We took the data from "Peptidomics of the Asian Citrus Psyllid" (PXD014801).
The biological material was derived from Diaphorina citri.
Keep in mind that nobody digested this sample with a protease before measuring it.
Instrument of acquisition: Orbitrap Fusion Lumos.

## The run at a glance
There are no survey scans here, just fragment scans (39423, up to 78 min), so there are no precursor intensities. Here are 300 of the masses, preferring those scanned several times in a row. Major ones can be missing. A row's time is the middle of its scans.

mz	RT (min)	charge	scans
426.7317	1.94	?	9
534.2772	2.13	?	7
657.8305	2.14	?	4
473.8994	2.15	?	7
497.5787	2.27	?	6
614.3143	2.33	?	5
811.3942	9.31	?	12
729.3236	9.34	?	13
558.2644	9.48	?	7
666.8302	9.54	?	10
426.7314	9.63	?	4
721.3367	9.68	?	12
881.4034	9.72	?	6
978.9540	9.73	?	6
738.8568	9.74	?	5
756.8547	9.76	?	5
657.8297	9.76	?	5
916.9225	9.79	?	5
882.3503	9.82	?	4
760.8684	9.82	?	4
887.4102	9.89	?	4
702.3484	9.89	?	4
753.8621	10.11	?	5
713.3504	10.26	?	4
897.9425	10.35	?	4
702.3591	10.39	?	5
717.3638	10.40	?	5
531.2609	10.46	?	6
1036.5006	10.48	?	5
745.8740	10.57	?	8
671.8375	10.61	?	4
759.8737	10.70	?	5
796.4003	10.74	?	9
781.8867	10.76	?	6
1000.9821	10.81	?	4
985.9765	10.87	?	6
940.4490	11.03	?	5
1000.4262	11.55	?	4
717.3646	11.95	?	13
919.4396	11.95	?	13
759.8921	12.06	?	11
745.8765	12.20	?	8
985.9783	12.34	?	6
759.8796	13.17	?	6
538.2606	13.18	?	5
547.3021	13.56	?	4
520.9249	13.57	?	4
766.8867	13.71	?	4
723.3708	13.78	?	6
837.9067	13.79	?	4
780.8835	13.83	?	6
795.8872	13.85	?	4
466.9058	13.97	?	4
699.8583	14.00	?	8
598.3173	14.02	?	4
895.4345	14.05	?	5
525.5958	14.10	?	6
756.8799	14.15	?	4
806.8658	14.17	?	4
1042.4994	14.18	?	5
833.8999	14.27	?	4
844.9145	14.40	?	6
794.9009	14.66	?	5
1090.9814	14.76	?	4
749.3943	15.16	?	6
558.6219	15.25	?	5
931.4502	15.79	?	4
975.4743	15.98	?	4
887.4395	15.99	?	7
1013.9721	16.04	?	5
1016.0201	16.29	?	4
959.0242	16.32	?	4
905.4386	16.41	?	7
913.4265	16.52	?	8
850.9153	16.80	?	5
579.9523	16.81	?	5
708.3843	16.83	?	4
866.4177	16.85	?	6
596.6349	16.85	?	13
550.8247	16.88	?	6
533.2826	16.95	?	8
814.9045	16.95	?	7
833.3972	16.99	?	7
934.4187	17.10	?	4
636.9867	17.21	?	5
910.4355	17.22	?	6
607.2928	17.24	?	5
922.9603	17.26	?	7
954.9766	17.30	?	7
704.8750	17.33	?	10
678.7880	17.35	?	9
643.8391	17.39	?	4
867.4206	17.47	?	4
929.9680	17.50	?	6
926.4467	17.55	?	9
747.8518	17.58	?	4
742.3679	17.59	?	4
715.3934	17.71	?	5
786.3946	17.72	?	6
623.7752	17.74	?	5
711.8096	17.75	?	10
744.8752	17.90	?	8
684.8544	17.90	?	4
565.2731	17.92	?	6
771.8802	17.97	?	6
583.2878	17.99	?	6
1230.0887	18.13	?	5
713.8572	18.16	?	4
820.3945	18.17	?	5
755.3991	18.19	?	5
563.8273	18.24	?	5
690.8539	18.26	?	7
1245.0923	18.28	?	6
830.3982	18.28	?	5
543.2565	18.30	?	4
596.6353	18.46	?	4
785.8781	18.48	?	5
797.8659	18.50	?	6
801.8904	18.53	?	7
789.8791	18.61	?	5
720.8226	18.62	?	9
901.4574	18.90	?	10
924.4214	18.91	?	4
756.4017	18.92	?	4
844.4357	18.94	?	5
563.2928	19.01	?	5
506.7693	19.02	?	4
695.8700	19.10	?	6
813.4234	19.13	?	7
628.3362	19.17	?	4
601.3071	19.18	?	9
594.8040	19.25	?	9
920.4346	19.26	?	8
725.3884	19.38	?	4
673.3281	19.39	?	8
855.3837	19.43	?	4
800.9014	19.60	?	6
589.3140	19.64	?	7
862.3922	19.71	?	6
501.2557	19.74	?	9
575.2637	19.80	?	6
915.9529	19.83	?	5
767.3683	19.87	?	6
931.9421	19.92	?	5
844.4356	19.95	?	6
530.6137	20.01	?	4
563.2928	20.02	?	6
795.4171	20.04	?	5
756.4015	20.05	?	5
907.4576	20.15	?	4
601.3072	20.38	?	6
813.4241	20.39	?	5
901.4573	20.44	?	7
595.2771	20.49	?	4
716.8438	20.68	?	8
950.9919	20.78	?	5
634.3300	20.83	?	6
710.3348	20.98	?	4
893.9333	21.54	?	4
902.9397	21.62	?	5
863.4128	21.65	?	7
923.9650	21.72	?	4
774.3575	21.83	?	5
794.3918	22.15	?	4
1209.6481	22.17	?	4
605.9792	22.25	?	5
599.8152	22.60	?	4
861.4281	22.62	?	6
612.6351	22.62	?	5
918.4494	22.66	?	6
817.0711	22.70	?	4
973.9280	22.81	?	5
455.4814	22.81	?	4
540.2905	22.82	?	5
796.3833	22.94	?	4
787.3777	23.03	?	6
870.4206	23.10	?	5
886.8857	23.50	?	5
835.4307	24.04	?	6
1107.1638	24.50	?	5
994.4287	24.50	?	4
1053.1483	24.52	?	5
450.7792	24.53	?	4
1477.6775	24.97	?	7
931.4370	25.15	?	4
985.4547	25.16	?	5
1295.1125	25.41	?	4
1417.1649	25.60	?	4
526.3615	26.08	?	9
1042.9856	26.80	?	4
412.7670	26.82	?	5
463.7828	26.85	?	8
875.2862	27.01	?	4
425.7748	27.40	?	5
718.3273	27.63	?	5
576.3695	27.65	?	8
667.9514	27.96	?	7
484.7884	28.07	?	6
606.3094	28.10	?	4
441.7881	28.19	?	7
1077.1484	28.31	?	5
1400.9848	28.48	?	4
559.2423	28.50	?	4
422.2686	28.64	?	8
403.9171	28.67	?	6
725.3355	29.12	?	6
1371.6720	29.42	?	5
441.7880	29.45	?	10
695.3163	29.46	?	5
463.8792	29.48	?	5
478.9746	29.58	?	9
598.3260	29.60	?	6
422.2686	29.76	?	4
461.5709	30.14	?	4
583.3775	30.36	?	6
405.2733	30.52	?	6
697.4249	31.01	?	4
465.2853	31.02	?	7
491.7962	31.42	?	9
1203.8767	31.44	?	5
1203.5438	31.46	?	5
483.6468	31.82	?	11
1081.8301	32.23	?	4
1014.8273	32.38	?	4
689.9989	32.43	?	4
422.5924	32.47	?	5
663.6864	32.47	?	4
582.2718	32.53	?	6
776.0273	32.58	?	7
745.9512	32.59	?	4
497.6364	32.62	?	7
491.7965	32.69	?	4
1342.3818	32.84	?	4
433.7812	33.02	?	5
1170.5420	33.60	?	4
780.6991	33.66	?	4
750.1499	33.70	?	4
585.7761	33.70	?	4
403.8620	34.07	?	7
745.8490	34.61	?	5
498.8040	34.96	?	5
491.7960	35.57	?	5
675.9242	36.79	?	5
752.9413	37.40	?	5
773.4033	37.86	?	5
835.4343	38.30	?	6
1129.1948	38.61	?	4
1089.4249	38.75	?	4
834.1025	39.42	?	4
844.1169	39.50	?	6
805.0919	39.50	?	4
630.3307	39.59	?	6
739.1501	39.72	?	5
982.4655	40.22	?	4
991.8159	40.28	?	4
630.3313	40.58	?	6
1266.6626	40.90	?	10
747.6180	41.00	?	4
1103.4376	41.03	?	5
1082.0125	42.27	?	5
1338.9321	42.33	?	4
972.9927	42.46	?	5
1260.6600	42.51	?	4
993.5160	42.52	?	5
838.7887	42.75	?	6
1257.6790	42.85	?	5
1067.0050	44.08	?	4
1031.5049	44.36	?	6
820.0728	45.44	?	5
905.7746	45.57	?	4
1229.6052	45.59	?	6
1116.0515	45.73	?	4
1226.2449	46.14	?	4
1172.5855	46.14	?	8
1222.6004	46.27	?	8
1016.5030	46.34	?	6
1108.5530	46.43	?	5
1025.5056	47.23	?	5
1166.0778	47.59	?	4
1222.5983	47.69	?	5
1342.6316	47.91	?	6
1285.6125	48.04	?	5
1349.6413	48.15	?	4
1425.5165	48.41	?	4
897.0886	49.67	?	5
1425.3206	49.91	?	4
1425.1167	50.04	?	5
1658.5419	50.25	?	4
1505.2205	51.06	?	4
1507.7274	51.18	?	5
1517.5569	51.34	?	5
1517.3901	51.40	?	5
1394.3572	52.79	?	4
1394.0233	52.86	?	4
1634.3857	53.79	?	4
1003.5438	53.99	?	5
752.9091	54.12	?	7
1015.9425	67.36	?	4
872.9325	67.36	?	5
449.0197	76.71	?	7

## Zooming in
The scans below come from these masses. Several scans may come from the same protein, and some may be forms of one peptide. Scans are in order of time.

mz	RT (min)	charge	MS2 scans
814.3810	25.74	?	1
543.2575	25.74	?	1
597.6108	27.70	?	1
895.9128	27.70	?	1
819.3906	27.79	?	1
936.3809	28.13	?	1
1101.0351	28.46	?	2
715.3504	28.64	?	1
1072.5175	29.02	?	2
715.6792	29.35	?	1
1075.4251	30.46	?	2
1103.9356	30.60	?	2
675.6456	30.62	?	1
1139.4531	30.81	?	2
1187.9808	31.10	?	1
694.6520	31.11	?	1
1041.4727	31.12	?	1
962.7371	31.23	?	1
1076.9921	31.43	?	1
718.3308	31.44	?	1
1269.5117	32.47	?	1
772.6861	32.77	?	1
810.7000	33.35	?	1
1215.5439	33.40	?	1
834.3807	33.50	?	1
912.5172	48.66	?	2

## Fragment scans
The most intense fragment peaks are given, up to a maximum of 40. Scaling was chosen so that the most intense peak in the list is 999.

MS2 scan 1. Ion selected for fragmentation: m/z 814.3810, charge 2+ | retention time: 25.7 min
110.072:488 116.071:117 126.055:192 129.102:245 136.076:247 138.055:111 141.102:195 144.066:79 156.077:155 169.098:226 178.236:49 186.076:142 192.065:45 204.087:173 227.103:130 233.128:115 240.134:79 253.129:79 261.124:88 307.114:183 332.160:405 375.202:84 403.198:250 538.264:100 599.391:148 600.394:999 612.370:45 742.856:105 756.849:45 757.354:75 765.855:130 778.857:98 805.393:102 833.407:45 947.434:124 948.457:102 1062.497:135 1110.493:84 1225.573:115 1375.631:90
Match: APYAYGGPKYYGSHP (confidence 99%)
Matched peaks: H immonium = 110.07 | y1+ = 116.07 | Y immonium = 136.08 | a2+ = 141.10 | b2+ = 169.10 | int PY-CO = 233.13 | y2+ = 253.13 | int PY = 261.12 | b3+ = 332.16 | a4+ = 375.20 | b4+ = 403.20 | b14++ = 756.85 | b14++ 13C = 757.35 | y14++ = 778.86 | y8+ = 948.46 | y10+ = 1062.50 | y11+ = 1225.57 | b13+ = 1375.63

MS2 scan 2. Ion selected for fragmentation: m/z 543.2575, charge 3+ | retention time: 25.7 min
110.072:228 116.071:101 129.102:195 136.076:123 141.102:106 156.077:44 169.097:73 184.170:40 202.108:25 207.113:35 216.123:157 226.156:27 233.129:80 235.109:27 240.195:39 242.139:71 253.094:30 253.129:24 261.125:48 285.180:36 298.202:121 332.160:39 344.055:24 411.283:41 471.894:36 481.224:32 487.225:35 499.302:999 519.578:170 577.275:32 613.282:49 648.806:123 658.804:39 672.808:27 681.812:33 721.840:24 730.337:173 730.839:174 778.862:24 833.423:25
The same neutral mass as scan 1, at another charge and at about the same time. Shared peaks include scan 1's b2+, b3+, y1+, y2+ and y14++.
Match: APYAYGGPKYYGSHP (confidence 90%)
Matched peaks: H immonium = 110.07 | y1+ = 116.07 | Y immonium = 136.08 | a2+ = 141.10 | b2+ = 169.10 | y2+ = 253.13 | b3+ = 332.16 | y13+++ = 487.23 | y14+++ = 519.58 | y11++ = 613.28 | y12++ = 648.81 | y13++ = 730.34 | y13++ 13C = 730.84 | y14++ = 778.86

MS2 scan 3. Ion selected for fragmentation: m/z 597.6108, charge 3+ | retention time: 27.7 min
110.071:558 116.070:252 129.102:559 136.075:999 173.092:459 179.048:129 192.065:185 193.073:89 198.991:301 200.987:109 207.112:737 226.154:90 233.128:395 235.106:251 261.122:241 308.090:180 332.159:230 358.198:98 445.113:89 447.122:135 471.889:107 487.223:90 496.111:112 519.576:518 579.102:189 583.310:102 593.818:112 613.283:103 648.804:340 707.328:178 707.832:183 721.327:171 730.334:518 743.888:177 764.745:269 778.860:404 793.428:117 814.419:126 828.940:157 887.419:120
Relative to scan 2, this peptide measures about 163.06 Da heavier. The peaks in common include scan 2's y1+, y11++, y12++, y13++, y13+++, y14++ and y14+++. Shifted by that mass: scan 2's b2+ to 332.16 (b3+ here).
Match: YAPYAYGGPKYYGSHP (confidence 90%)
Matched peaks: H immonium = 110.07 | y1+ = 116.07 | Y immonium = 136.08 | a2+ = 207.11 | int PK = 226.15 | int PY-CO = 233.13 | b2+ = 235.11 | int PY = 261.12 | b3+ = 332.16 | y13+++ = 487.22 | y14+++ = 519.58 | y11++ = 613.28 | y12++ = 648.80 | y13-H2O++ = 721.33 | y13++ = 730.33 | y14++ = 778.86

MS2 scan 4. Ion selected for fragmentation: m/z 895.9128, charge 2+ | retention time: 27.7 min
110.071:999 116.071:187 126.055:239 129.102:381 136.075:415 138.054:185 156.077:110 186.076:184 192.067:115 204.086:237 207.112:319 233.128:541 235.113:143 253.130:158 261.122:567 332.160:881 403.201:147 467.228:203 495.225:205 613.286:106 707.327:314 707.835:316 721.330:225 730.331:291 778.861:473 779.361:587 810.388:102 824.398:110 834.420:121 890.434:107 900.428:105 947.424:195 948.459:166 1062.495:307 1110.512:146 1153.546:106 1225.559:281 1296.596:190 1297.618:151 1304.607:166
The same neutral mass as scan 3, in a different charge state and at about the same time. Shared peaks include scan 3's b3+, y1+, y11++, y13++ and y14++.
Match: YAPYAYGGPKYYGSHP (confidence 99%)
Matched peaks: H immonium = 110.07 | y1+ = 116.07 | Y immonium = 136.08 | a2+ = 207.11 | int PY-CO = 233.13 | y2+ = 253.13 | int PY = 261.12 | b3+ = 332.16 | a4+ = 467.23 | b4+ = 495.23 | y11++ = 613.29 | y13-H2O++ = 721.33 | y13++ = 730.33 | y14++ = 778.86 | y14++ 13C = 779.36 | y8+ = 948.46 | y10+ = 1062.50 | y11+ = 1225.56 | y12+ = 1296.60

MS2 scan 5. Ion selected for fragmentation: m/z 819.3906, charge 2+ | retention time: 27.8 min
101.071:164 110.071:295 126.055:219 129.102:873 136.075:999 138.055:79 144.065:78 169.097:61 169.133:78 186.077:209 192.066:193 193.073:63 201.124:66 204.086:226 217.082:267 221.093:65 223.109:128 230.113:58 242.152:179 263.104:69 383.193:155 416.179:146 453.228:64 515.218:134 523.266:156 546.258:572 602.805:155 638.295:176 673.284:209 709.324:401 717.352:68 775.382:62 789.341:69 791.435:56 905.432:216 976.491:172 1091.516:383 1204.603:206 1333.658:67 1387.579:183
Match: DAKHADAPVADLQTDA (confidence 99%)
Matched peaks: Q immonium = 101.07 | H immonium = 110.07 | int DAPV = 383.19 | y4-H2O+ = 416.18 | b9++ = 453.23 | b5+ = 523.27 | b11++ = 546.26 | b12++ = 602.81 | b6+ = 638.30 | b7+ = 709.32 | b14++ = 717.35 | b8-NH3+ = 789.34 | b9+ = 905.43 | b10+ = 976.49 | b11+ = 1091.52 | b12+ = 1204.60

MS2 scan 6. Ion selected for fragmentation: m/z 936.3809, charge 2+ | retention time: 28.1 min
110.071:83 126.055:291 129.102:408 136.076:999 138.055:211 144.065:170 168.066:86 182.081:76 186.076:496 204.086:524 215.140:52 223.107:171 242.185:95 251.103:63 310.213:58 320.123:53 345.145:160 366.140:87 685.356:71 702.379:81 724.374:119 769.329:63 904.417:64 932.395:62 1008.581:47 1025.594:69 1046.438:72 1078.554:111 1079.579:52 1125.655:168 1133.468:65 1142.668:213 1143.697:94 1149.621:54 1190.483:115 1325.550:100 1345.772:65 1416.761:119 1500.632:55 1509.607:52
Match: YDRGYNYNSGYSSYY (confidence 99%)
Matched peaks: Y immonium = 136.08 | y1+ = 182.08 | a2+ = 251.10 | y2+ = 345.15 | b6+ = 769.33 | b7+ = 932.40 | b8+ = 1046.44 | b9+ = 1133.47 | b10+ = 1190.48 | b13-H2O+ = 1509.61

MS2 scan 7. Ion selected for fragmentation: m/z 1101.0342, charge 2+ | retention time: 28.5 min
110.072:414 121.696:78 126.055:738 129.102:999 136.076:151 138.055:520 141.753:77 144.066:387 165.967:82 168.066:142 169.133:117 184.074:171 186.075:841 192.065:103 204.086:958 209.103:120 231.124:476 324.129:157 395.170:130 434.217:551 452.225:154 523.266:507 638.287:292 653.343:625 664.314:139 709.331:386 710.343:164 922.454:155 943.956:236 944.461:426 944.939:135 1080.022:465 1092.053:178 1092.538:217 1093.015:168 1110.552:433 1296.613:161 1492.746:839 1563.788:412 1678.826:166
Against scan 5, the neutral mass is about 563.29 Da heavier. Shared peaks include scan 5's b5+, b6+ and b7+.
Match: DAKHADAPVADLQTDATSRYG-[Amidated] (confidence 90%)
Matched peaks: H immonium = 110.07 | Y immonium = 136.08 | int HA = 209.10 | int HADA = 395.17 | b4-H2O+ = 434.22 | b4+ = 452.23 | b5+ = 523.27 | b6+ = 638.29 | y6+ = 653.34 | b7+ = 709.33 | y18++ = 943.96 | y18++ 13C = 944.46 | precursor-NH3++ = 1092.54 | y10+ = 1110.55 | y12+ = 1296.61 | y14+ = 1492.75 | y15+ = 1563.79 | y16+ = 1678.83

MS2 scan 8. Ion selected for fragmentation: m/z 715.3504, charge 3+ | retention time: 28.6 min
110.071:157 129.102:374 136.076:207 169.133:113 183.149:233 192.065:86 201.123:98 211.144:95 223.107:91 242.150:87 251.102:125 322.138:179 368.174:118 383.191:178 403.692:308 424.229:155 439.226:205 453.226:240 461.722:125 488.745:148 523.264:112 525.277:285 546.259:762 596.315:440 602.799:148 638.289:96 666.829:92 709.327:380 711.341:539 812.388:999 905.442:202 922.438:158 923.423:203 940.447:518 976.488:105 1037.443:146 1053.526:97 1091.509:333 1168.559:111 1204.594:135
Compared with scan 7, the neutral mass is about 57.02 Da lighter. Recurring here: that scan's b5+, b6+ and b7+. Shifted by that mass: scan 7's y6+ to 596.32 (y5+ here), y10+ to 1053.53 (y9+ here).
Match: DAKHADAPVADLQTDATSRY-[Amidated] (confidence 99%)
Matched peaks: H immonium = 110.07 | Y immonium = 136.08 | int LQ = 242.15 | int DAPV = 383.19 | b8++ = 403.69 | y3+ = 424.23 | b9++ = 453.23 | y8-H2O++ = 461.72 | b10++ = 488.75 | b5+ = 523.26 | y4+ = 525.28 | b11++ = 546.26 | y5+ = 596.32 | b12++ = 602.80 | b6+ = 638.29 | b13++ = 666.83 | b7+ = 709.33 | y6+ = 711.34 | y7+ = 812.39 | b9+ = 905.44 | y8-H2O+ = 922.44 | y8-NH3+ = 923.42 | y8+ = 940.45 | b10+ = 976.49 | y9+ = 1053.53 | b11+ = 1091.51 | y10+ = 1168.56 | b12+ = 1204.59

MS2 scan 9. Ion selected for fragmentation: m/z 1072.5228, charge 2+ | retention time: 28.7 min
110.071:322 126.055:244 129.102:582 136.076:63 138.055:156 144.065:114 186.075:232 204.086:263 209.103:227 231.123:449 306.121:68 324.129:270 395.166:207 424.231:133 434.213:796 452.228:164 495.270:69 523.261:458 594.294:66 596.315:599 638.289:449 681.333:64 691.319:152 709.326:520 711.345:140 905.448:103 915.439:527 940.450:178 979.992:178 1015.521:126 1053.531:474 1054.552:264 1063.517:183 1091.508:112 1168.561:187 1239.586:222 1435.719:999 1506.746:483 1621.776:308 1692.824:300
Same neutral mass as scan 8, in a different charge state and at about the same time. The peaks in common include scan 8's b9+, b11+, y3+, y5+, y6+, y8+, y9+ and y10+.
Match: DAKHADAPVADLQTDATSRY-[Amidated] (confidence 99%)
Matched peaks: H immonium = 110.07 | Y immonium = 136.08 | int HA = 209.10 | int HAD = 324.13 | int HADA = 395.17 | y3+ = 424.23 | b4-H2O+ = 434.21 | b4+ = 452.23 | a5+ = 495.27 | b5+ = 523.26 | b12-NH3++ = 594.29 | y5+ = 596.32 | b6+ = 638.29 | a7+ = 681.33 | b7-H2O+ = 691.32 | b7+ = 709.33 | y6+ = 711.35 | b9+ = 905.45 | y17++ = 915.44 | y8+ = 940.45 | y9+ = 1053.53 | precursor-H2O++ = 1063.52 | b11+ = 1091.51 | y10+ = 1168.56 | y11+ = 1239.59 | y13+ = 1435.72 | y14+ = 1506.75 | y15+ = 1621.78 | y16+ = 1692.82

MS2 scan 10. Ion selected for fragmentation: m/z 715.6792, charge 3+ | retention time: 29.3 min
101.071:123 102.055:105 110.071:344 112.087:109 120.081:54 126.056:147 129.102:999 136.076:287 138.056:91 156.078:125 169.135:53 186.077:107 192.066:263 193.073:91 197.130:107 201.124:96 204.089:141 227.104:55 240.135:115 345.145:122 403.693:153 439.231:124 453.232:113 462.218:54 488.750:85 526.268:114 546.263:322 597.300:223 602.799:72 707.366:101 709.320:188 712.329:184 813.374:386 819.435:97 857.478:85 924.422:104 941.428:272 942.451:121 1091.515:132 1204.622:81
Compared with scan 9, this peptide measures about 0.98 Da heavier. Recurring here: that scan's b7+ and b11+. Moved by the same mass: that scan's y5+ to 597.30, y6+ to 712.33, y8+ to 941.43.
Match: DAKHADAPVADLQTDATSRY (confidence 99%)
Matched peaks: Q immonium = 101.07 | H immonium = 110.07 | R-NH3 immonium = 112.09 | Y immonium = 136.08 | int PV-CO = 169.14 | int PV = 197.13 | b8++ = 403.69 | b9++ = 453.23 | y8-H2O++ = 462.22 | b10++ = 488.75 | y4+ = 526.27 | b11++ = 546.26 | y5+ = 597.30 | b12++ = 602.80 | b7+ = 709.32 | y6+ = 712.33 | y7+ = 813.37 | y8-NH3+ = 924.42 | y8+ = 941.43 | b11+ = 1091.52

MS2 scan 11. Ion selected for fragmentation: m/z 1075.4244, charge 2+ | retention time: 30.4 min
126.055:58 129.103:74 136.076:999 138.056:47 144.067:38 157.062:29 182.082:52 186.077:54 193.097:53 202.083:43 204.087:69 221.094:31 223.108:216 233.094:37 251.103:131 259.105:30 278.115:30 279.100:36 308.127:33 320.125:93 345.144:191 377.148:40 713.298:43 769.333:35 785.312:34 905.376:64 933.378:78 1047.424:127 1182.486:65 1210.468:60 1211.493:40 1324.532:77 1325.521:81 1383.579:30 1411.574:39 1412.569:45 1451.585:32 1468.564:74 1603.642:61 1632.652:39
Against scan 6, the neutral mass is about 278.09 Da heavier. Shared peaks include scan 6's y1+ and y2+. Moved by the same mass: that scan's b6+ to 1047.42 (b8+ here), b7+ to 1210.47 (b9+ here), b8+ to 1324.53 (b10+ here), b9+ to 1411.57 (b11+ here), b10+ to 1468.56 (b12+ here).
Match: YDYDRGYNYNSGYSSYY (confidence 99%)
Matched peaks: Y immonium = 136.08 | y1+ = 182.08 | int GY-CO = 193.10 | int NS = 202.08 | int GY = 221.09 | a2+ = 251.10 | int NSG = 259.11 | int YN = 278.12 | b2+ = 279.10 | int SGY = 308.13 | y2+ = 345.14 | b5+ = 713.30 | b7+ = 933.38 | b8+ = 1047.42 | a9+ = 1182.49 | b9+ = 1210.47 | b10+ = 1324.53 | b11+ = 1411.57 | b11+ 13C = 1412.57 | b12-NH3+ = 1451.59 | b12+ = 1468.56

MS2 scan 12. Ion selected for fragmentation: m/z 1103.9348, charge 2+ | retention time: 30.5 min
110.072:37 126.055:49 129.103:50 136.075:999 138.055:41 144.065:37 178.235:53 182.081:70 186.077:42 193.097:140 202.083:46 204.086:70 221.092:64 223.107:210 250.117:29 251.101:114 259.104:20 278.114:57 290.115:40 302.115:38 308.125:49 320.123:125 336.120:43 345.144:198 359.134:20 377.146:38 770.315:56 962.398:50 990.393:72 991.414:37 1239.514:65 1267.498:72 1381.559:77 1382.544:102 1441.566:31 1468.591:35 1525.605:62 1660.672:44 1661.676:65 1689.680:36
Against scan 11, this peptide measures about 57.02 Da heavier. Recurring here: that scan's y1+ and y2+. Moved by the same mass: scan 11's b2+ to 336.12 (b3+ here), b5+ to 770.32 (b6+ here), b7+ to 990.39 (b8+ here), b9+ to 1267.50 (b10+ here), b10+ to 1381.56 (b11+ here).
Match: GYDYDRGYNYNSGYSSYY (confidence 99%)
Matched peaks: Y immonium = 136.08 | y1+ = 182.08 | a2+ = 193.10 | int NS = 202.08 | b2+ = 221.09 | int YS-CO = 223.11 | int YN-CO = 250.12 | int YS = 251.10 | int NSG = 259.10 | int YN = 278.11 | a3+ = 308.13 | b3+ = 336.12 | y2+ = 345.14 | b6+ = 770.32 | a8+ = 962.40 | b8+ = 990.39 | a10+ = 1239.51 | b10+ = 1267.50 | b11+ = 1381.56 | b12+ = 1468.59 | b13+ = 1525.61

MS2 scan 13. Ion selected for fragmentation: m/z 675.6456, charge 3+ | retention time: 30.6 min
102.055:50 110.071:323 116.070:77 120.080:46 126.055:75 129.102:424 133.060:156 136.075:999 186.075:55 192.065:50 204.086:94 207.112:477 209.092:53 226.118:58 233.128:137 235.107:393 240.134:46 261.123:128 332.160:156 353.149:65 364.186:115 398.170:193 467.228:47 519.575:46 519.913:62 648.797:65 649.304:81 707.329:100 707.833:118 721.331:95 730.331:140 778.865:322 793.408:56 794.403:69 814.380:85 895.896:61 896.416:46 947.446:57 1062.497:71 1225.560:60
Compared with scan 4, the neutral mass is about 234.10 Da heavier. Recurring here: scan 4's y1+, y10+, y11+, y13++ and y14++.
Match: YAYAPYAYGGPKYYGSHP (confidence 90%)
Matched peaks: H immonium = 110.07 | y1+ = 116.07 | Y immonium = 136.08 | a2+ = 207.11 | int PY-CO = 233.13 | b2+ = 235.11 | int PY = 261.12 | int YAP = 332.16 | y6-H2O++ = 353.15 | b3+ = 398.17 | y12++ = 648.80 | y12++ 13C = 649.30 | y13-H2O++ = 721.33 | y13++ = 730.33 | y14++ = 778.87 | y15++ = 814.38 | y16++ = 895.90 | y10+ = 1062.50 | y11+ = 1225.56

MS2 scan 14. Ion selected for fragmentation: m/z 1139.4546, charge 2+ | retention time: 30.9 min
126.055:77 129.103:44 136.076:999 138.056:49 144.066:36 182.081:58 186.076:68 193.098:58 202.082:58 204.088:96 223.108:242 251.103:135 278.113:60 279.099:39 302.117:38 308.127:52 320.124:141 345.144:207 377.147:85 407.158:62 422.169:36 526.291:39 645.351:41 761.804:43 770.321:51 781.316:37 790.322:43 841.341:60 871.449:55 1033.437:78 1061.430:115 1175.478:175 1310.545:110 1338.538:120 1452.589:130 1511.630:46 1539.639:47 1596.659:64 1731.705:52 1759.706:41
Compared with scan 12, the neutral mass is about 71.04 Da heavier. Shared peaks include scan 12's y1+ and y2+. Moved by the same mass: scan 12's b3+ to 407.16 (b4+ here), b6+ to 841.34 (b7+ here), b8+ to 1061.43 (b9+ here), b10+ to 1338.54 (b11+ here), b11+ to 1452.59 (b12+ here).
Match: AGYDYDRGYNYNSGYSSYY (confidence 99%)
Matched peaks: Y immonium = 136.08 | y1+ = 182.08 | int NS = 202.08 | int YS-CO = 223.11 | int YS = 251.10 | int YN = 278.11 | int YD = 279.10 | int SGY = 308.13 | y2+ = 345.14 | b4+ = 407.16 | int YNSG = 422.17 | b13-NH3++ = 761.80 | b13++ = 770.32 | b14-NH3++ = 790.32 | b7+ = 841.34 | a9+ = 1033.44 | b9+ = 1061.43 | b10+ = 1175.48 | a11+ = 1310.55 | b11+ = 1338.54 | b12+ = 1452.59 | a13+ = 1511.63 | b13+ = 1539.64 | b14+ = 1596.66 | a15+ = 1731.71 | b15+ = 1759.71

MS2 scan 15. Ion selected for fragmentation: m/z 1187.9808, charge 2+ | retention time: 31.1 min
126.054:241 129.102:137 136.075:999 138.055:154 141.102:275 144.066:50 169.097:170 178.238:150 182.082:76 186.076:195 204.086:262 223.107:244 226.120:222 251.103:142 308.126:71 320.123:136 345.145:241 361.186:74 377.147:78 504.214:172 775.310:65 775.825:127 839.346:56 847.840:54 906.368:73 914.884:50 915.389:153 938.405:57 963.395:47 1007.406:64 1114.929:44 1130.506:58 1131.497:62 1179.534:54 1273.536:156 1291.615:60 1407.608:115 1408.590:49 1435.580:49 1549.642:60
Compared with scan 14, the neutral mass is about 97.05 Da heavier. Shared peaks include scan 14's y1+ and y2+. Shifted by that mass: scan 14's b4+ to 504.21 (b5+ here), b7+ to 938.41 (b8+ here), b11+ to 1435.58 (b12+ here), b12+ to 1549.64 (b13+ here).
Match: PAGYDYDRGYNYNSGYSSYY (confidence 90%)
Matched peaks: Y immonium = 136.08 | a2+ = 141.10 | b2+ = 169.10 | y1+ = 182.08 | int YS-CO = 223.11 | b3+ = 226.12 | int YS = 251.10 | int SGY = 308.13 | y2+ = 345.15 | b5+ = 504.21 | b13++ = 775.31 | b8+ = 938.41 | b17-H2O++ = 963.40 | b18-NH3++ = 1007.41 | a12+ = 1407.61 | b12+ = 1435.58 | b13+ = 1549.64

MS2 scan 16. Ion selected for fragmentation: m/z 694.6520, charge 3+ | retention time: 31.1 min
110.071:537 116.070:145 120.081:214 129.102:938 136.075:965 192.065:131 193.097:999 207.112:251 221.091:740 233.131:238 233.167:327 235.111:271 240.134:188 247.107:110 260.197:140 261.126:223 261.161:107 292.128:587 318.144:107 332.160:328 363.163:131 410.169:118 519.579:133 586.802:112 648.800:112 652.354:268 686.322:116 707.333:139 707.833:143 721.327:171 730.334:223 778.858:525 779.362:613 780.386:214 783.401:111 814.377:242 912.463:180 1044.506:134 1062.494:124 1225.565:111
Relative to scan 13, this peptide measures about 57.02 Da heavier. Shared peaks include scan 13's y1+, y10+, y11+, y12++, y13++, y14++ and y15++. Moved by the same mass: scan 13's b2+ to 292.13 (b3+ here).
Match: GYAYAPYAYGGPKYYGSHP (confidence 99%)
Matched peaks: H immonium = 110.07 | y1+ = 116.07 | Y immonium = 136.08 | a2+ = 193.10 | b2+ = 221.09 | b3+ = 292.13 | int YAP = 332.16 | y12++ = 648.80 | y13-H2O++ = 721.33 | y13++ = 730.33 | y14++ = 778.86 | y14++ 13C = 779.36 | y15++ = 814.38 | y10+ = 1062.49 | y11+ = 1225.57

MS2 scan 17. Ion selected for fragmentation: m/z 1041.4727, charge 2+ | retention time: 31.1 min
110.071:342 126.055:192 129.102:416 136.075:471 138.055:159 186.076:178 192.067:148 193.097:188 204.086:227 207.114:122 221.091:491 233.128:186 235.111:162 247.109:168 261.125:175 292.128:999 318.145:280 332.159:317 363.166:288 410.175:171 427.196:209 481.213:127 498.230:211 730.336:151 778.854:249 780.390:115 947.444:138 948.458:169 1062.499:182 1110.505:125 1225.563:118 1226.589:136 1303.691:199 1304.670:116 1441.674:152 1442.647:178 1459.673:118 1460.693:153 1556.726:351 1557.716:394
The same neutral mass as scan 16, in a different charge state and at about the same time. Recurring here: that scan's b2+, b3+, y10+, y11+, y13++ and y14++.
Match: GYAYAPYAYGGPKYYGSHP (confidence 90%)
Matched peaks: H immonium = 110.07 | Y immonium = 136.08 | a2+ = 193.10 | b2+ = 221.09 | int PY-CO = 233.13 | int PY = 261.13 | b3+ = 292.13 | int YAP = 332.16 | y13++ = 730.34 | y14++ = 778.85 | y8+ = 948.46 | y10+ = 1062.50 | y11+ = 1225.56 | y13-H2O+ = 1441.67 | y13-NH3+ = 1442.65 | y13+ = 1459.67 | y14+ = 1556.73 | y14+ 13C = 1557.72

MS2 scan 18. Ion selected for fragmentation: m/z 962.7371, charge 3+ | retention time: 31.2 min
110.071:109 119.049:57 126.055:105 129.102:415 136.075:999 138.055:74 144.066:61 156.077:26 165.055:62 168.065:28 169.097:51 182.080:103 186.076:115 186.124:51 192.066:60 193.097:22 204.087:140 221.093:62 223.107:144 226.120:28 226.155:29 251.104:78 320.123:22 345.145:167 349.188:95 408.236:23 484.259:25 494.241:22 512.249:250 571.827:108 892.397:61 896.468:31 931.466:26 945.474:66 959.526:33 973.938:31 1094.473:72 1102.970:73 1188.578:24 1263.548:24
Match: YGKYPAGYDYDRGYNYNSGYSSYY (confidence 90%)
Matched peaks: Y immonium = 136.08 | int PA = 169.10 | y1+ = 182.08 | int GK = 186.12 | a2+ = 193.10 | b2+ = 221.09 | int YS-CO = 223.11 | int PAG = 226.12 | int YS = 251.10 | y2+ = 345.15 | b3+ = 349.19 | a4+ = 484.26 | b4-H2O+ = 494.24 | b4+ = 512.25 | b15++ = 892.40 | b16++ = 973.94 | b19-NH3++ = 1094.47 | b19++ = 1102.97

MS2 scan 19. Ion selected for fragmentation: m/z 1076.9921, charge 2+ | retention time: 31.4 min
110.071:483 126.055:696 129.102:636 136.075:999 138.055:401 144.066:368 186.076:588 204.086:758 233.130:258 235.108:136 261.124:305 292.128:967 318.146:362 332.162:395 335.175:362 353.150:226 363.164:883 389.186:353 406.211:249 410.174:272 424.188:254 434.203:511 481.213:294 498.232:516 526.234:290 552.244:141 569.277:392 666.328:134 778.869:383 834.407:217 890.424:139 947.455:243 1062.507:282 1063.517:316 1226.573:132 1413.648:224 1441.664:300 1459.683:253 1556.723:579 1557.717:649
Compared with scan 16, this peptide measures about 71.04 Da heavier. The peaks in common include scan 16's y10+ and y14++. Shifted by that mass: that scan's b2+ to 292.13 (b3+ here), b3+ to 363.16 (b4+ here).
Match: AGYAYAPYAYGGPKYYGSHP (confidence 90%)
Matched peaks: H immonium = 110.07 | Y immonium = 136.08 | b3+ = 292.13 | int YAP = 332.16 | a4+ = 335.18 | b4+ = 363.16 | b5+ = 526.23 | y14++ = 778.87 | y10+ = 1062.51 | y10+ 13C = 1063.52 | b14-NH3+ = 1413.65 | y13-H2O+ = 1441.66 | y13+ = 1459.68 | y14+ = 1556.72 | y14+ 13C = 1557.72

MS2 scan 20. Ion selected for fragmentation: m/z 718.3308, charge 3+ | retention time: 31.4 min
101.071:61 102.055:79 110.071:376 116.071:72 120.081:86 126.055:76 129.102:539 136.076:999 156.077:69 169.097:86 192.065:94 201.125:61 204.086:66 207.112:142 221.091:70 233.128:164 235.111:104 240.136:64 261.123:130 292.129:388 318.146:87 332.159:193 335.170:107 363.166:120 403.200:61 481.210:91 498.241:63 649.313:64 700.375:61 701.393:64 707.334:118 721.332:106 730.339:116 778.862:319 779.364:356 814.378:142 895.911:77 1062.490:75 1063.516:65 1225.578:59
The same neutral mass as scan 19, in a different charge state and at about the same time. The peaks in common include that scan's b3+, b4+, y10+ and y14++.
Match: AGYAYAPYAYGGPKYYGSHP (confidence 90%)
Matched peaks: a2+ = 101.07 | H immonium = 110.07 | y1+ = 116.07 | Y immonium = 136.08 | int AP = 169.10 | int GY = 221.09 | int PY-CO = 233.13 | int PY = 261.12 | b3+ = 292.13 | int YAP = 332.16 | a4+ = 335.17 | b4+ = 363.17 | int AYAP = 403.20 | b14-NH3++ = 707.33 | y13-H2O++ = 721.33 | y13++ = 730.34 | y14++ = 778.86 | y14++ 13C = 779.36 | y15++ = 814.38 | y16++ = 895.91 | y10+ = 1062.49 | y11+ = 1225.58

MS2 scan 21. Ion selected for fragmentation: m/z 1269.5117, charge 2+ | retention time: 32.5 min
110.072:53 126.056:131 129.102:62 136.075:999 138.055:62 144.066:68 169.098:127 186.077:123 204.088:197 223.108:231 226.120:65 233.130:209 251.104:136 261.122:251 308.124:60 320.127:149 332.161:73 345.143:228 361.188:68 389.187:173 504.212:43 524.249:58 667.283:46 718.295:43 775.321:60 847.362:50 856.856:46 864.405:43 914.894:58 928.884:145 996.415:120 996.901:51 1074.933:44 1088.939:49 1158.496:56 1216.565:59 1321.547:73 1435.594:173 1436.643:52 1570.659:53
Relative to scan 15, the neutral mass is about 163.06 Da heavier. Shared peaks include that scan's y2+. Shifted by that mass, divided by the ion's charge: scan 15's b2+ to 332.16 (b3+ here), b3+ to 389.19 (b4+ here), b5+ to 667.28 (b6+ here), b13++ to 856.86 (b14++ here).
Match: YPAGYDYDRGYNYNSGYSSYY (confidence 99%)
Matched peaks: Y immonium = 136.08 | int PA = 169.10 | int YS-CO = 223.11 | int PAG = 226.12 | a2+ = 233.13 | int YS = 251.10 | b2+ = 261.12 | int SGY = 308.12 | b3+ = 332.16 | y2+ = 345.14 | a4+ = 361.19 | b4+ = 389.19 | int PAGYD = 504.21 | b6+ = 667.28 | b12++ = 718.30 | b14++ = 856.86 | b16++ = 928.88 | b19-NH3++ = 1088.94 | b10+ = 1158.50 | b11+ = 1321.55 | b12+ = 1435.59

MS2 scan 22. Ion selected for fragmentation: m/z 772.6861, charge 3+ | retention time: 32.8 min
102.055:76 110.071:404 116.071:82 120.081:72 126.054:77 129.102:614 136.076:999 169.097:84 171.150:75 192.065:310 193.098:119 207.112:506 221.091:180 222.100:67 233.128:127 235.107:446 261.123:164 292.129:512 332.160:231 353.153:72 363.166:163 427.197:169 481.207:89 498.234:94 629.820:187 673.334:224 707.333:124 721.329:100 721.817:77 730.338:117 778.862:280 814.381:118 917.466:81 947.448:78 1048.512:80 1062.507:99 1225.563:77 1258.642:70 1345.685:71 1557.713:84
Compared with scan 20, the neutral mass is about 163.07 Da heavier. The peaks in common include scan 20's y1+, y10+, y11+, y13++, y14++ and y15++.
Match: YAGYAYAPYAYGGPKYYGSHP (confidence 90%)
Matched peaks: H immonium = 110.07 | y1+ = 116.07 | Y immonium = 136.08 | int AP = 169.10 | int GY-CO = 193.10 | a2+ = 207.11 | int GY = 221.09 | int PY-CO = 233.13 | b2+ = 235.11 | int PY = 261.12 | b3+ = 292.13 | int YAP = 332.16 | y6-H2O++ = 353.15 | int AGYA = 363.17 | y13-H2O++ = 721.33 | y13-NH3++ = 721.82 | y13++ = 730.34 | y14++ = 778.86 | y15++ = 814.38 | y10+ = 1062.51 | y11+ = 1225.56

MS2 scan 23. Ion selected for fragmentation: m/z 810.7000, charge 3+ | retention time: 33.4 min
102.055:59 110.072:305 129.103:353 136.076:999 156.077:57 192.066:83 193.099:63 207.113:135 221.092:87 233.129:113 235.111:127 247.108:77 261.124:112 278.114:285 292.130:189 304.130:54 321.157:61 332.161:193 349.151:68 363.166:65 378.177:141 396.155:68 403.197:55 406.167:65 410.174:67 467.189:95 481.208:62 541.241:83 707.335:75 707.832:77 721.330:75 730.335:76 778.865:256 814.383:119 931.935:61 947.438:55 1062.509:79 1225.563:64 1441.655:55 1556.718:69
Compared with scan 22, this peptide measures about 114.04 Da heavier. The peaks in common include that scan's y10+, y11+, y13++, y14++ and y15++. Shifted by that mass: that scan's b2+ to 349.15 (b4+ here), b3+ to 406.17 (b5+ here).
Match: GGYAGYAYAPYAYGGPKYYGSHP (confidence 90%)
Matched peaks: H immonium = 110.07 | Y immonium = 136.08 | int GY-CO = 193.10 | int GY = 221.09 | int PY-CO = 233.13 | int PY = 261.12 | b3+ = 278.11 | int GYA = 292.13 | a4+ = 321.16 | int YAP = 332.16 | b4+ = 349.15 | int AGYA = 363.17 | a5+ = 378.18 | int AYAP = 403.20 | b5+ = 406.17 | y13-H2O++ = 721.33 | y13++ = 730.34 | y14++ = 778.87 | y15++ = 814.38 | y10+ = 1062.51 | y11+ = 1225.56 | y13-H2O+ = 1441.66 | y14+ = 1556.72

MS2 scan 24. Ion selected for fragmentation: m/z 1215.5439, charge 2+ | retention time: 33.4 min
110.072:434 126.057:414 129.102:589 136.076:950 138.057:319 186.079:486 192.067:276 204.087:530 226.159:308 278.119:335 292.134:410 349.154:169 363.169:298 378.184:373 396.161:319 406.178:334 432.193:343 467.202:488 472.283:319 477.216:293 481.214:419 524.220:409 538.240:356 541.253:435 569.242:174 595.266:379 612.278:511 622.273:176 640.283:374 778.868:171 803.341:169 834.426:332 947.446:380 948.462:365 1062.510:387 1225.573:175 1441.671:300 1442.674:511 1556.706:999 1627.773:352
Same neutral mass as scan 23, at another charge and at about the same time. Recurring here: that scan's b3+, b4+, b5+, y10+, y11+, y14+ and y14++.
Match: GGYAGYAYAPYAYGGPKYYGSHP (confidence 90%)
Matched peaks: H immonium = 110.07 | Y immonium = 136.08 | b3+ = 278.12 | int GYA = 292.13 | b4+ = 349.15 | int AGYA = 363.17 | a5+ = 378.18 | b5+ = 406.18 | b6+ = 569.24 | b7-H2O+ = 622.27 | b7+ = 640.28 | y14++ = 778.87 | b8+ = 803.34 | y8+ = 948.46 | y10+ = 1062.51 | y11+ = 1225.57 | y13-H2O+ = 1441.67 | y13-NH3+ = 1442.67 | y14+ = 1556.71 | y15+ = 1627.77

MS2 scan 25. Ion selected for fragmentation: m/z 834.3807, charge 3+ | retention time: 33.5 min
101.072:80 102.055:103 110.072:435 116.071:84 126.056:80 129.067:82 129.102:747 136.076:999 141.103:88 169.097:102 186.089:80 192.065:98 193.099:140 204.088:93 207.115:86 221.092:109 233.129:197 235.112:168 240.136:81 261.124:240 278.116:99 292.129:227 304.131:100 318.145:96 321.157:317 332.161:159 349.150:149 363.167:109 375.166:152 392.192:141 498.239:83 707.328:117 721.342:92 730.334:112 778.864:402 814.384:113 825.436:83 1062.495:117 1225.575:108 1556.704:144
Relative to scan 23, the neutral mass is about 71.04 Da heavier. Recurring here: that scan's y10+, y11+, y13++, y14+, y14++ and y15++. Moved by the same mass: scan 23's b3+ to 349.15 (b4+ here).
Match: AGGYAGYAYAPYAYGGPKYYGSHP (confidence 90%)
Matched peaks: a2+ = 101.07 | H immonium = 110.07 | y1+ = 116.07 | b2+ = 129.07 | Y immonium = 136.08 | int AP-CO = 141.10 | int AP = 169.10 | b3+ = 186.09 | int GY-CO = 193.10 | int GY = 221.09 | int PY-CO = 233.13 | int PY = 261.12 | int GGY = 278.12 | int GYA = 292.13 | a4+ = 321.16 | int YAP = 332.16 | b4+ = 349.15 | int AGYA = 363.17 | int YGGP = 375.17 | y13-H2O++ = 721.34 | y13++ = 730.33 | y14++ = 778.86 | y15++ = 814.38 | y10+ = 1062.50 | y11+ = 1225.58 | y14+ = 1556.70

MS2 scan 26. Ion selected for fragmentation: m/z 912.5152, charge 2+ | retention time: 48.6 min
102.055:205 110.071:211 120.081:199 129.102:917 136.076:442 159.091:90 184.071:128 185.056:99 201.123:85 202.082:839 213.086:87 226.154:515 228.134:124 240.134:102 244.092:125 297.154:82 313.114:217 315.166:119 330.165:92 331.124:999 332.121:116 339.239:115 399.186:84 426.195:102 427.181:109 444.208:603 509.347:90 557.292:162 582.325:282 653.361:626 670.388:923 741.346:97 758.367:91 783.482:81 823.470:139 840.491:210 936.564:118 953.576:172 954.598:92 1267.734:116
Match: NSEIINSILGLPKLNEA-[Amidated] (confidence 99%)
Matched peaks: E immonium = 102.06 | b2-H2O+ = 184.07 | b2-NH3+ = 185.06 | int SI = 201.12 | b2+ = 202.08 | int PK = 226.15 | int IN = 228.13 | int NE = 244.09 | int INS-H2O = 297.15 | b3-H2O+ = 313.11 | int INS = 315.17 | int SEI = 330.17 | b3+ = 331.12 | int LPK = 339.24 | b4-H2O+ = 426.20 | b4-NH3+ = 427.18 | b4+ = 444.21 | b5+ = 557.29 | int PKLNE = 582.33 | y6-NH3+ = 653.36 | y6+ = 670.39 | b7-NH3+ = 741.35 | b7+ = 758.37 | y8-NH3+ = 823.47 | y8+ = 840.49 | y9+ = 953.58 | y12+ = 1267.73

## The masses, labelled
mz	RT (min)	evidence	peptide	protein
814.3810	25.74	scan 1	APYAYGGPKYYGSHP	Cuticle protein 12.5-like (A0A3Q0JK44)
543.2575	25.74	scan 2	APYAYGGPKYYGSHP	Cuticle protein 12.5-like (A0A3Q0JK44)
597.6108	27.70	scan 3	YAPYAYGGPKYYGSHP	Cuticle protein 12.5-like (A0A3Q0JK44)
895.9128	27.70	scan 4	YAPYAYGGPKYYGSHP	Cuticle protein 12.5-like (A0A3Q0JK44)
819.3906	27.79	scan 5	DAKHADAPVADLQTDA	Keratin-associated protein 19-2-like isoform X1 (A0A1S4EIP7) (or a close relative)
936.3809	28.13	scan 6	YDRGYNYNSGYSSYY	Keratin-associated protein 19-2-like isoform X1 (A0A1S4EIP7) (or a close relative)
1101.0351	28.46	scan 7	DAKHADAPVADLQTDATSRYG-[Amidated]	Keratin-associated protein 19-2-like isoform X1 (A0A1S4EIP7) (or a close relative)
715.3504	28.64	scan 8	DAKHADAPVADLQTDATSRY-[Amidated]	Keratin-associated protein 19-2-like isoform X1 (A0A1S4EIP7) (or a close relative)
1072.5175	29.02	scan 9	DAKHADAPVADLQTDATSRY-[Amidated]	Keratin-associated protein 19-2-like isoform X1 (A0A1S4EIP7) (or a close relative)
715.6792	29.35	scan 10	DAKHADAPVADLQTDATSRY	Keratin-associated protein 19-2-like isoform X1 (A0A1S4EIP7) (or a close relative)
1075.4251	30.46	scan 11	YDYDRGYNYNSGYSSYY	Keratin-associated protein 19-2-like isoform X1 (A0A1S4EIP7) (or a close relative)
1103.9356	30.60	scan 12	GYDYDRGYNYNSGYSSYY	Keratin-associated protein 19-2-like isoform X1 (A0A1S4EIP7) (or a close relative)
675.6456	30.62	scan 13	YAYAPYAYGGPKYYGSHP	Cuticle protein 12.5-like (A0A3Q0JK44)
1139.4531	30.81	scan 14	AGYDYDRGYNYNSGYSSYY	Keratin-associated protein 19-2-like isoform X1 (A0A1S4EIP7) (or a close relative)
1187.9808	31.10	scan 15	PAGYDYDRGYNYNSGYSSYY	Keratin-associated protein 19-2-like isoform X1 (A0A1S4EIP7) (or a close relative)
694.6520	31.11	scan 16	GYAYAPYAYGGPKYYGSHP	Cuticle protein 12.5-like (A0A3Q0JK44)
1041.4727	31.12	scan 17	GYAYAPYAYGGPKYYGSHP	Cuticle protein 12.5-like (A0A3Q0JK44)
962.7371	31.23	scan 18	YGKYPAGYDYDRGYNYNSGYSSYY	Keratin-associated protein 19-2-like isoform X1 (A0A1S4EIP7) (or a close relative)
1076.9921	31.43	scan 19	AGYAYAPYAYGGPKYYGSHP	Cuticle protein 12.5-like (A0A3Q0JK44)
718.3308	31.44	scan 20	AGYAYAPYAYGGPKYYGSHP	Cuticle protein 12.5-like (A0A3Q0JK44)
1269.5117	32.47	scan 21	YPAGYDYDRGYNYNSGYSSYY	Keratin-associated protein 19-2-like isoform X1 (A0A1S4EIP7) (or a close relative)
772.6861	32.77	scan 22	YAGYAYAPYAYGGPKYYGSHP	Cuticle protein 12.5-like (A0A3Q0JK44)
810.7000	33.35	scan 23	GGYAGYAYAPYAYGGPKYYGSHP	Cuticle protein 12.5-like (A0A3Q0JK44)
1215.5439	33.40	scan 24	GGYAGYAYAPYAYGGPKYYGSHP	Cuticle protein 12.5-like (A0A3Q0JK44)
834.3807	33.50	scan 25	AGGYAGYAYAPYAYGGPKYYGSHP	Cuticle protein 12.5-like (A0A3Q0JK44)
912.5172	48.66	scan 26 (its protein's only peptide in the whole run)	NSEIINSILGLPKLNEA-[Amidated]	Neuropeptide (A0A2U9PG09) (rests on one peptide)

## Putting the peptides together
- Scans 1, 2, 3, 4, 13, 16, 17, 19, 20, 22, 23, 24 and 25: 8 peptides of Cuticle protein 12.5-like (LOC103520723, A0A3Q0JK44). These scans cover residues 136-159 of its 159 residues.
- Scans 5, 6, 7, 8, 9, 10, 11, 12, 14, 15, 18 and 21: 10 peptides of Keratin-associated protein 19-2-like isoform X1 (LOC103514844, A0A1S4EIP7). These scans cover residues 31-51 and 213-236 of its 238 residues.